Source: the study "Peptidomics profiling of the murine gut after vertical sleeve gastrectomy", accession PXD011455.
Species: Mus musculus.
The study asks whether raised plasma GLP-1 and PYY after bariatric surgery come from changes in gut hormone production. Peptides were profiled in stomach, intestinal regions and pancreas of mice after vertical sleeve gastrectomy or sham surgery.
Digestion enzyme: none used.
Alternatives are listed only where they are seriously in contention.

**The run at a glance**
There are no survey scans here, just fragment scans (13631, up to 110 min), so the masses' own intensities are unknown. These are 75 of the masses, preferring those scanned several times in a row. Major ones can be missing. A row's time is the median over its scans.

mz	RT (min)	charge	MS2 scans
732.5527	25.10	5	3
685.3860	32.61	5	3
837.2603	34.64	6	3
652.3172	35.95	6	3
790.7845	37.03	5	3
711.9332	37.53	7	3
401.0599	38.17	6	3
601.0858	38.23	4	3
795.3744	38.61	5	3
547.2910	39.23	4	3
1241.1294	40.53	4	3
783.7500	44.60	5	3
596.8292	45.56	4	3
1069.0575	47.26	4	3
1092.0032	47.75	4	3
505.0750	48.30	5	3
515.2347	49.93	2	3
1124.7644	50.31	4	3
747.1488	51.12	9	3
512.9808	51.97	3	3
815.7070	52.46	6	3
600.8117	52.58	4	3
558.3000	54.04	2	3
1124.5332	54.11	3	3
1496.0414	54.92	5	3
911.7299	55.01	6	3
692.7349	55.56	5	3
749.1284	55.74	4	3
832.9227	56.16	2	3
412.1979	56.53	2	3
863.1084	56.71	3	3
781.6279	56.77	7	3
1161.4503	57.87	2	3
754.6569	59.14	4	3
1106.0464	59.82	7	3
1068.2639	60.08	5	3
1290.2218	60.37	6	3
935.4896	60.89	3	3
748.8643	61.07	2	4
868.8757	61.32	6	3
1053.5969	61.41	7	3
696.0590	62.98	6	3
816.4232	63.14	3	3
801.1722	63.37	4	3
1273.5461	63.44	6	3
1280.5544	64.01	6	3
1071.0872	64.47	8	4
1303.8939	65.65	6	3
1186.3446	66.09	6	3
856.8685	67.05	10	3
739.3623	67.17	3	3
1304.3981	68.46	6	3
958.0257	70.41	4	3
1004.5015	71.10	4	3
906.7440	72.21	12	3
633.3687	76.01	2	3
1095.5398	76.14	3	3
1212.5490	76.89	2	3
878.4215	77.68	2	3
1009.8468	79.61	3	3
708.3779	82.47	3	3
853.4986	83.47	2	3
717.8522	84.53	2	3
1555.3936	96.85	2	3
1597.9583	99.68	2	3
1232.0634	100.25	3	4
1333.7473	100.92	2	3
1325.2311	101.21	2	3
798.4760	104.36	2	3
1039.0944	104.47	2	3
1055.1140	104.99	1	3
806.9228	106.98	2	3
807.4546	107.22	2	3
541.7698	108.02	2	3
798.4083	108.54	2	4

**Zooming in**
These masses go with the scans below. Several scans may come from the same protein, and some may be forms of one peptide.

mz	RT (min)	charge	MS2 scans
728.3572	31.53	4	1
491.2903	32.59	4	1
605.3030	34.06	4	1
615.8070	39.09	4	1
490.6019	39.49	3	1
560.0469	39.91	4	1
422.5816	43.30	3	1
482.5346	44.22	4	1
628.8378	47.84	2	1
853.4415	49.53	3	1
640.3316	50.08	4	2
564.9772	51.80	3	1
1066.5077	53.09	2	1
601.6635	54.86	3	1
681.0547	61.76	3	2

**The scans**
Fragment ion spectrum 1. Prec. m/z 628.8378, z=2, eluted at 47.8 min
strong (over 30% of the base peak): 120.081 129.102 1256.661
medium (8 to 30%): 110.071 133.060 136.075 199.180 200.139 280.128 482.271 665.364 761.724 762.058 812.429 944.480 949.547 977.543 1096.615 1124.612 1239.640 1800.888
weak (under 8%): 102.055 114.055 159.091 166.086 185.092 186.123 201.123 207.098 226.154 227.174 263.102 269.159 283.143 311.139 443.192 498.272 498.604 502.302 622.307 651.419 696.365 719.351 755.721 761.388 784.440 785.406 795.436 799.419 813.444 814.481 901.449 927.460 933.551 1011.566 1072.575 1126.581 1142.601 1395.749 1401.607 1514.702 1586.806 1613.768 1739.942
Ions assigned:
133.060 y1
280.128 y2
443.192 y3
944.480 y7
1072.575 y8
114.055 b1
185.092 b2
651.419 b6
814.481 b7
977.543 b8
1124.612 b9
263.102 y2-NH3
927.460 y7-NH3
1126.581 y9-NH3
949.547 a8
1096.615 a9
1256.661 precursor
502.302 PKLY internal
665.364 PKLYY internal
812.429 PKLYYF internal
120.081 immonium F
136.075 immonium Y
Best candidate: (ac)-AAKPKLYYFN
Match probability: 99%
Protein: Glutathione S-transferase A4 (Gsta4, P24472)

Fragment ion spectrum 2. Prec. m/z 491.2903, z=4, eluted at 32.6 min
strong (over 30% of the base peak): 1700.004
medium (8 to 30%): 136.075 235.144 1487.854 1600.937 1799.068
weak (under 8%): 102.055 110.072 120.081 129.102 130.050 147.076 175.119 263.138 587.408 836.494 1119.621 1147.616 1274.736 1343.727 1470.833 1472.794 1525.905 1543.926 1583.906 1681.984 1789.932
Ions assigned:
175.119 y1
587.408 y4
1274.736 y11
1487.854 y13
1600.937 y14
1700.004 y15
1799.068 y16
263.138 b2
1470.833 y13-NH3
1583.906 y14-NH3
1681.984 y15-H2O
235.144 a2
120.081 immonium F
136.075 immonium Y
Best candidate: YVVLGRPGFSIADKKRR
Match probability: 90%
Protein: Large ribosomal subunit protein uL5 (Rpl11, Q9CXW4)

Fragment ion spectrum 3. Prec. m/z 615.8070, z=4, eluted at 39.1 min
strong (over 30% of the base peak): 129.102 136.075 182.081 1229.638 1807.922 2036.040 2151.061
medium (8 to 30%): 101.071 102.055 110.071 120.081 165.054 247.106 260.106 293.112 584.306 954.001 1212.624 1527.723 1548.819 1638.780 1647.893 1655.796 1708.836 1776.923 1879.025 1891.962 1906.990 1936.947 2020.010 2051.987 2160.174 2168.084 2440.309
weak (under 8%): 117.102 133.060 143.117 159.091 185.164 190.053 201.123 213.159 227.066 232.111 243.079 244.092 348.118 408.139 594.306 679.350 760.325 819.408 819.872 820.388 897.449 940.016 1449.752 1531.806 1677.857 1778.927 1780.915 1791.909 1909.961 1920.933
Ions assigned:
182.081 y1
260.106 b2
1807.922 b16
1906.990 b17
954.001 b17²⁺
2036.040 b18
679.350 b18³⁺
2151.061 b19
293.112 y2-NH3
408.139 y3-NH3
232.111 a2
201.123 VT internal
244.092 DQ internal
101.071 immonium Q
102.055 immonium E
120.081 immonium F
136.075 immonium Y
Best candidate: VC(cam)VTC(cam)SKKLAGQRFTAVEDQY
Match probability: 90%
Protein: Four and a half LIM domains protein 1 (Fhl1, P97447)

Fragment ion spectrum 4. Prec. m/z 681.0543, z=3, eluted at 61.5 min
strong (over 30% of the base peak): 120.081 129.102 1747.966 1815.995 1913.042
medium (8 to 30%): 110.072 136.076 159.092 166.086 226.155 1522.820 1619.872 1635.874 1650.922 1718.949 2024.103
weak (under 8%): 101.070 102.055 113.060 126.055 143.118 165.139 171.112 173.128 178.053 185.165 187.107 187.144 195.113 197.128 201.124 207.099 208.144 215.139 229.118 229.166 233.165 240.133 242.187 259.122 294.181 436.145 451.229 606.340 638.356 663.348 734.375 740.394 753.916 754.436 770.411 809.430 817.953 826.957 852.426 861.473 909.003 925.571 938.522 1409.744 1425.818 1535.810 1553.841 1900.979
Ions assigned:
166.086 y1
294.181 y2
1718.949 y15
1815.995 y16
1913.042 y17
638.356 y17³⁺
226.155 b2
852.426 b8
1535.810 b14
817.953 b15²⁺
1747.966 b16
938.522 b17²⁺
208.144 b2-H2O
809.430 b15-NH3²⁺
173.128 TV-CO internal
195.113 PP internal
201.124 TV internal
229.118 VE internal
242.187 LK internal
102.055 immonium E
120.081 immonium F
136.076 immonium Y
Best candidate: KPPPDGPYVEVVRTVLKF
Match probability: 90%
Protein: Glutathione S-transferase A4 (Gsta4, P24472)

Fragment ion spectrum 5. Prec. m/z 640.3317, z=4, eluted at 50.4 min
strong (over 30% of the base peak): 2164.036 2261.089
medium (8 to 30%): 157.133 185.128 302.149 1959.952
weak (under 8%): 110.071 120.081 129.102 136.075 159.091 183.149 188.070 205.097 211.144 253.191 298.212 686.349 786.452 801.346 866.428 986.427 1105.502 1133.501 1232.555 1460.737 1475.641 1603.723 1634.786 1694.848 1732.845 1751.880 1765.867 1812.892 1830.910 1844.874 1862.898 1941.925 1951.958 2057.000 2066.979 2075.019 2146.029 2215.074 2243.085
Ions assigned:
205.097 y1
302.149 y2
786.452 y6
1460.737 y12
1694.848 y14
1751.880 y15
1951.958 y17
2066.979 y18
2164.036 y19
2261.089 y20
185.128 b2
298.212 b3
1862.898 y16-H2O
2146.029 y19-H2O
2243.085 y20-H2O
157.133 a2
183.149 LP-CO internal
211.144 LP internal
110.071 immonium H
120.081 immonium F
159.091 immonium W
Best candidate: ALLPPDAEGPHGQFVQDKKVEPW
Match probability: 99%
Protein: Carbonyl reductase [NADPH] 1 (Cbr1, P48758)

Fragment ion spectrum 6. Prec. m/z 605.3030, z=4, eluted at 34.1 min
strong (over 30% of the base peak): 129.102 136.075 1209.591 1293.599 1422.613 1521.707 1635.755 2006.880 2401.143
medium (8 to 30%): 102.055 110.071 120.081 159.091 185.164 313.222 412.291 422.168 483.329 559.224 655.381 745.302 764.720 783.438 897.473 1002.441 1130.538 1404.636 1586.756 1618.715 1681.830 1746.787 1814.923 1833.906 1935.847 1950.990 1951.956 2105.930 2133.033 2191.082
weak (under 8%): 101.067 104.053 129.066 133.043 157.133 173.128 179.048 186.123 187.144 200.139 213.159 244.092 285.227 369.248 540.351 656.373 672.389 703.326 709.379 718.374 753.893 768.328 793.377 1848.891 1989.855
Ions assigned:
179.048 y1
422.168 y3
559.224 y4
745.302 y5
1002.441 y8
1130.538 y9
1293.599 y10
1521.707 y12
1635.755 y13
1935.847 y16
2006.880 y17
2105.930 y18
200.139 b2
313.222 b3
412.291 b4
483.329 b5
540.351 b6
655.381 b7
783.438 b8
897.473 b9
1404.636 y11-H2O
1618.715 y13-NH3
1746.787 y14-NH3
1989.855 y17-NH3
285.227 a3
1209.591 precursor²⁺
129.066 AG internal
185.164 IV-CO internal
186.123 KG internal
213.159 IV internal
244.092 DQ internal
102.055 immonium E
110.071 immonium H
133.043 immonium C(cam)
136.075 immonium Y
159.091 immonium W
Best candidate: KAIVAGDQNVEYKGTVWHKDC(cam)
Match probability: 99%
Protein: Four and a half LIM domains protein 1 (Fhl1, P97447)

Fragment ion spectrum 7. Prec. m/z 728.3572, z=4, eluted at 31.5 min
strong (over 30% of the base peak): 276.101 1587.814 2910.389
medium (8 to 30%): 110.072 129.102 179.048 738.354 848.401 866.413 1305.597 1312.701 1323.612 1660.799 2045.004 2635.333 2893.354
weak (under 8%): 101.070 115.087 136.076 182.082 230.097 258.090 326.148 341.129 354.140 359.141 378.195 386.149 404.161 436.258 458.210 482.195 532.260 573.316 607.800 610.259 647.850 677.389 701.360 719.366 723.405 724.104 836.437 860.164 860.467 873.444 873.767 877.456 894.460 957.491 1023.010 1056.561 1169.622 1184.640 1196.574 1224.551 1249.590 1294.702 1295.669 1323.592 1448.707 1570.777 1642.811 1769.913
Ions assigned:
179.048 y1
276.101 y2
404.161 y3
532.260 y4
1587.814 y13
894.460 y15²⁺
2045.004 y17
1023.010 y17²⁺
354.140 b3
482.195 b4
610.259 b5
738.354 b6
866.413 b7
1224.551 b10
1323.612 b11
836.437 b21³⁺
2635.333 b22
258.090 y2-H2O
386.149 y3-H2O
1570.777 y13-NH3
1769.913 y15-H2O
848.401 b7-H2O
1305.597 b11-H2O
326.148 a3
724.104 precursor-NH3⁴⁺
341.129 PC(cam)T-H2O internal
359.141 PC(cam)T internal
436.258 PPQL internal
458.210 PC(cam)TV internal
573.316 PPQLH internal
101.070 immonium Q
110.072 immonium H
Best candidate: (ac)-SSHQQKQPC(cam)TVPPQLHQQQVKQPC(cam)
Match probability: 99%
Protein: Cornifin-A (Sprr1a, Q62266)

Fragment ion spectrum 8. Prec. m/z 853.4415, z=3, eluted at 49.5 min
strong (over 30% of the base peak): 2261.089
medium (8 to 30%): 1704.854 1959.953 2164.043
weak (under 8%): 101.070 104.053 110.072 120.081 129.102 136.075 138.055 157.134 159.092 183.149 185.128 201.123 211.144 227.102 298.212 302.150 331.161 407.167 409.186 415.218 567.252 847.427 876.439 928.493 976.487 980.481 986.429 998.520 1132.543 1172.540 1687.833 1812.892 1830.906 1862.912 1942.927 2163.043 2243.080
Same neutral mass as scan 5, at another charge. Shared peaks include that scan's b2, b3, y2, y19 and y20.
Ions assigned:
302.150 y2
876.439 y15²⁺
976.487 y17²⁺
2164.043 y19
2261.089 y20
185.128 b2
298.212 b3
1862.912 y16-H2O
2243.080 y20-H2O
157.134 a2
847.427 precursor-H2O³⁺
183.149 LP-CO internal
211.144 LP internal
227.102 EP internal
101.070 immonium Q
110.072 immonium H
120.081 immonium F
159.092 immonium W
Best candidate: ALLPPDAEGPHGQFVQDKKVEPW
Match probability: 90%
Protein: Carbonyl reductase [NADPH] 1 (Cbr1, P48758)

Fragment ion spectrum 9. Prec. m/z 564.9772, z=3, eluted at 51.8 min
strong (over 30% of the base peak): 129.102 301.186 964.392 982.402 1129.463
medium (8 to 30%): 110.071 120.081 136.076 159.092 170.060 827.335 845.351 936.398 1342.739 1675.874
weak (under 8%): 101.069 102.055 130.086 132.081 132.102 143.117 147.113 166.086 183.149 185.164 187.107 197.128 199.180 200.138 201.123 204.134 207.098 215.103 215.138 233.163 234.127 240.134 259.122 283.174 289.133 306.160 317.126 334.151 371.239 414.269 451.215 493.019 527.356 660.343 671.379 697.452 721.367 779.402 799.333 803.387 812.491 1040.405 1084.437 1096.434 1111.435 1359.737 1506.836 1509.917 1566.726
Ions assigned:
147.113 y1
204.134 y2
301.186 y3
414.269 y4
527.356 y5
697.452 y7
812.491 y8
1359.737 y12
1506.836 y13
334.151 b2
129.102 y1-H2O
130.086 y1-NH3
187.107 y2-NH3
283.174 y3-H2O
1342.739 y12-NH3
671.379 y12-H2O²⁺
306.160 a2
120.081 immonium F
136.076 immonium Y
159.092 immonium W
Best candidate: WFQQKYDGIILPGK
Match probability: 99%
Protein: Large ribosomal subunit protein uL5 (Rpl11, Q9CXW4)

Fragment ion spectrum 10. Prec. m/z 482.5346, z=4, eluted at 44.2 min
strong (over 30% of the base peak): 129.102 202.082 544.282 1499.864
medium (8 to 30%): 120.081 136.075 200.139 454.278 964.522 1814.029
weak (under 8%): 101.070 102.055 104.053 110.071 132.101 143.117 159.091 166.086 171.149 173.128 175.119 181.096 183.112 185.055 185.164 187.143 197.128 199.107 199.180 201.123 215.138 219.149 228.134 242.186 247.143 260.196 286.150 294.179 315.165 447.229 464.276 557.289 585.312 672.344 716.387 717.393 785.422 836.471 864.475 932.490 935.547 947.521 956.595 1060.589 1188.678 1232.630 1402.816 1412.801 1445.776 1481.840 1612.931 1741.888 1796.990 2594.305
Ions assigned:
175.119 y1
447.229 y4
544.282 y5
672.344 y6
785.422 y7
932.490 y8
1060.589 y9
1188.678 y10
1402.816 y12
1499.864 y13
1612.931 y14
1814.029 y16
201.123 b2
315.165 b3
286.150 y2-NH3
1481.840 y13-H2O
1796.990 y16-NH3
183.112 b2-H2O
173.128 a2
181.096 PT-H2O internal
187.143 TI-CO internal
197.128 TI-H2O internal
199.107 PT internal
200.139 NI-CO internal
202.082 SN internal
215.138 TI internal
228.134 NI internal
242.186 IK internal
101.070 immonium Q
120.081 immonium F
Best candidate: ISNIPTIKKFLQPGSQR
Match probability: 99%
Protein: Glutathione S-transferase A4 (Gsta4, P24472)

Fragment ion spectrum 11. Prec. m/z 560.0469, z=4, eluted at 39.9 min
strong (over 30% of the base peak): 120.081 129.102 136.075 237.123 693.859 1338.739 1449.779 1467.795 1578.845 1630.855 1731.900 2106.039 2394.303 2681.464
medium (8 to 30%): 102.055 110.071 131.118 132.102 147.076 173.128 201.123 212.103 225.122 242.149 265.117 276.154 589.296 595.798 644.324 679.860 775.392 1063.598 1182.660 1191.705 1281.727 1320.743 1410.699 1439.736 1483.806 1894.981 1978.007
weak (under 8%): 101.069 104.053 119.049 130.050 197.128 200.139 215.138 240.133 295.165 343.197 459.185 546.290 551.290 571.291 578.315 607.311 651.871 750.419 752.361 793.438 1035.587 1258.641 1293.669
Ions assigned:
276.154 y2
1182.660 y9
1281.727 y10
1338.739 y11
1467.795 y12
1630.855 y13
1731.900 y14
242.149 b2
343.197 b3
607.311 b5
130.050 y1-H2O
1320.743 y11-H2O
1449.779 y12-H2O
1978.007 y16-H2O
225.122 b2-NH3
589.296 b5-H2O
752.361 b6-H2O
200.139 AK internal
237.123 TY-CO internal
265.117 TY internal
101.069 immonium Q
102.055 immonium E
120.081 immonium F
136.075 immonium Y
Best candidate: IQTYTYEGVEAKRFFKKE
Match probability: 99%
Protein: Fatty acid-binding protein, intestinal (Fabp2, P55050)

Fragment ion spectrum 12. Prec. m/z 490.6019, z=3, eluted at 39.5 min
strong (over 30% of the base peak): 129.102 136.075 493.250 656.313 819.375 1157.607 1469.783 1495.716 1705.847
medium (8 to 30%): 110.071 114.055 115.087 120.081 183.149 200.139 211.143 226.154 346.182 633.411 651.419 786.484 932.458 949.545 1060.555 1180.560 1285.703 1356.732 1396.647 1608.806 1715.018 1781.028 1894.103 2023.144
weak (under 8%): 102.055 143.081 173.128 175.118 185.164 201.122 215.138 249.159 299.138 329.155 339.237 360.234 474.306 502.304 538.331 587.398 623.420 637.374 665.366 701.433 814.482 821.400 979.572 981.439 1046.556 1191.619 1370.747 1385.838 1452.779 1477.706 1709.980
Against scan 1, the neutral mass is about 213.12 Da heavier. Shared peaks include scan 1's b1, b6 and b7. Shifted by that mass: scan 1's y1 to 346.182 (y3 here), y2 to 493.250 (y4 here), y3 to 656.313 (y5 here), y7 to 1157.607 (y9 here), y8 to 1285.703 (y10 here).
Ions assigned:
175.118 y1
346.182 y3
493.250 y4
656.313 y5
819.375 y6
932.458 y7
1060.555 y8
1157.607 y9
1285.703 y10
1356.732 y11
114.055 b1
538.331 b5
651.419 b6
814.482 b7
329.155 y3-NH3
633.411 b6-H2O
623.420 a6
786.484 a7
1469.783 precursor
200.139 AK internal
226.154 KP internal
339.237 PKL internal
502.304 PKLY internal
665.366 PKLYY internal
120.081 immonium F
136.075 immonium Y
Best candidate: (ac)-AAKPKLYYFNGR
Match probability: 99%
Protein: Glutathione S-transferase A4 (Gsta4, P24472)

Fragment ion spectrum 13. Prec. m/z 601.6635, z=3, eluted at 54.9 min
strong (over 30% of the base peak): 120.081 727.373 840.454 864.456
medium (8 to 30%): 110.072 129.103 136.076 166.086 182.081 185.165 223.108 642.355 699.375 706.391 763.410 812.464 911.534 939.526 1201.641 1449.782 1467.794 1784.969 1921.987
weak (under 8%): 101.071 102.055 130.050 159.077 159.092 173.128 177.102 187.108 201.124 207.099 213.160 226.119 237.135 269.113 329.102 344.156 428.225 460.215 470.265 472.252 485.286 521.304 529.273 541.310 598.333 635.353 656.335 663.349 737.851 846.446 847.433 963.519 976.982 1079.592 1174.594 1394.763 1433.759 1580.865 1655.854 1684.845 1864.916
Ions assigned:
166.086 y1
223.108 y2
521.304 y5
635.353 y6
706.391 y7
763.410 y8
864.456 y9
963.519 y10
130.050 b1
460.215 b4
656.335 b6
727.373 b7
840.454 b8
939.526 b9
470.265 b9²⁺
1467.794 b15
1580.865 b16
846.446 y9-H2O
847.433 y9-NH3
1079.592 b11-H2O
1449.782 b15-H2O
102.055 a1
699.375 a7
812.464 a8
911.534 a9
159.077 TG internal
173.128 VT-CO internal
185.165 LV-CO internal
201.124 VT internal
213.160 LV internal
344.156 TGAN internal
428.225 SSRP internal
120.081 immonium F
Best candidate: (ac)-SSSRPVALVTGANKGIGF
Match probability: 99%
Protein: Carbonyl reductase [NADPH] 1 (Cbr1, P48758)

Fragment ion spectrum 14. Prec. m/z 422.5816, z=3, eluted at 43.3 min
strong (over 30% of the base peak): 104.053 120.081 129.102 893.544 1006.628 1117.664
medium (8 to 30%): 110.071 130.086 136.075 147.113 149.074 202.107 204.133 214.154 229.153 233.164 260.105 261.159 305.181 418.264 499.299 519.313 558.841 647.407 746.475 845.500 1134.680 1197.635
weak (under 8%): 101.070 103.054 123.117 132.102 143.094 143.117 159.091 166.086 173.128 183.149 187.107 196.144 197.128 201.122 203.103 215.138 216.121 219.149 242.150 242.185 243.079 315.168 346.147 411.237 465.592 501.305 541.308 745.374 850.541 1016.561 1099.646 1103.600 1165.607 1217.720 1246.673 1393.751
Ions assigned:
147.113 y1
204.133 y2
305.181 y3
418.264 y4
519.313 y5
647.407 y6
746.475 y7
893.544 y8
1006.628 y9
1134.680 y10
260.105 b2
129.102 y1-H2O
130.086 y1-NH3
187.107 y2-NH3
201.122 y4-NH3²⁺
501.305 y5-H2O
1117.664 y10-NH3
558.841 y10-H2O²⁺
243.079 b2-NH3
197.128 TL-H2O internal
214.154 QI-CO internal
215.138 TL internal
233.164 IF-CO internal
242.150 QI internal
261.159 IF internal
101.070 immonium Q
104.053 immonium M
120.081 immonium F
Best candidate: MQIFVKTLTGK
Match probability: 99%
Protein: Ubiquitin-ribosomal protein eL40 fusion protein (Uba52, P62984) (or a close relative)

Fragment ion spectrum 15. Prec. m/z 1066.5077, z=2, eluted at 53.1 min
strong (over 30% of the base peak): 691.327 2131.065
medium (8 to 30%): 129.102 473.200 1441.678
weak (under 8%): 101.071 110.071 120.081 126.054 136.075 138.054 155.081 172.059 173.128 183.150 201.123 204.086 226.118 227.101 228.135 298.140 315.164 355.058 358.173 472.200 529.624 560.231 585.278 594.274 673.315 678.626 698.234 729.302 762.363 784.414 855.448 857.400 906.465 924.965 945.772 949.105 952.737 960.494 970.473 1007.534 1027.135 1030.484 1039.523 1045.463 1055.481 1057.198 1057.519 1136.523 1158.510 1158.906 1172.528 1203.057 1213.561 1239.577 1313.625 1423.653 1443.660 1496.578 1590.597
Ions assigned:
594.274 y5
691.327 y6
762.363 y7
472.200 b4
585.278 b5
784.414 b7
855.448 b8
970.473 b9
1057.519 b10
1172.528 b11
1441.678 b14
673.315 y6-H2O
1423.653 b14-H2O
201.123 a2
228.135 NL internal
358.173 PPY internal
473.200 PPYD internal
560.231 PPYDS internal
136.075 immonium Y
Best candidate: IDENLKAADSDPTAPPYDSL
Match probability: 99%
Protein: Cadherin-1 (Cdh1, P09803)

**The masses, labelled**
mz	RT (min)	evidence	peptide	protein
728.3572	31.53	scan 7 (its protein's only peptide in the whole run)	(ac)-SSHQQKQPC(cam)TVPPQLHQQQVKQPC(cam)	Sprr1a (rests on one peptide)
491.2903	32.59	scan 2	YVVLGRPGFSIADKKRR	Rpl11
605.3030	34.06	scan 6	KAIVAGDQNVEYKGTVWHKDC(cam)	Fhl1
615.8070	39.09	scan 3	VC(cam)VTC(cam)SKKLAGQRFTAVEDQY	Fhl1
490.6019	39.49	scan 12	(ac)-AAKPKLYYFNGR	Gsta4
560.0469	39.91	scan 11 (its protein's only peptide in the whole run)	IQTYTYEGVEAKRFFKKE	Fabp2 (rests on one peptide)
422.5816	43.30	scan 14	MQIFVKTLTGK	Uba52 (or a close relative)
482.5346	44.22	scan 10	ISNIPTIKKFLQPGSQR	Gsta4
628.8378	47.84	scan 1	(ac)-AAKPKLYYFN	Gsta4
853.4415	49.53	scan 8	ALLPPDAEGPHGQFVQDKKVEPW	Cbr1
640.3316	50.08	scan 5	ALLPPDAEGPHGQFVQDKKVEPW	Cbr1
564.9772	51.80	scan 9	WFQQKYDGIILPGK	Rpl11
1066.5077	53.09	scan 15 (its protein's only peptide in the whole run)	IDENLKAADSDPTAPPYDSL	Cdh1 (rests on one peptide)
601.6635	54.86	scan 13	(ac)-SSSRPVALVTGANKGIGF	Cbr1
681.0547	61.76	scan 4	KPPPDGPYVEVVRTVLKF	Gsta4

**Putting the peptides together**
- Scans 1, 4, 10 and 12: 4 peptides of Glutathione S-transferase A4 (Gsta4, P24472). These scans cover residues 2-13 and 188-222 of its 222 residues.
- Scans 2 and 9: 2 peptides of Large ribosomal subunit protein uL5 (Rpl11, Q9CXW4). These scans cover residues 131-147 and 165-178 of its 178 residues.
- Scans 3 and 6: 2 peptides of Four and a half LIM domains protein 1 (Fhl1, P97447). These scans cover residues 106-126 and 187-207 of its 280 residues.
- Scans 5, 8 and 13: 2 peptides of Carbonyl reductase [NADPH] 1 (Cbr1, P48758). These scans cover residues 2-19 and 255-277 of its 277 residues.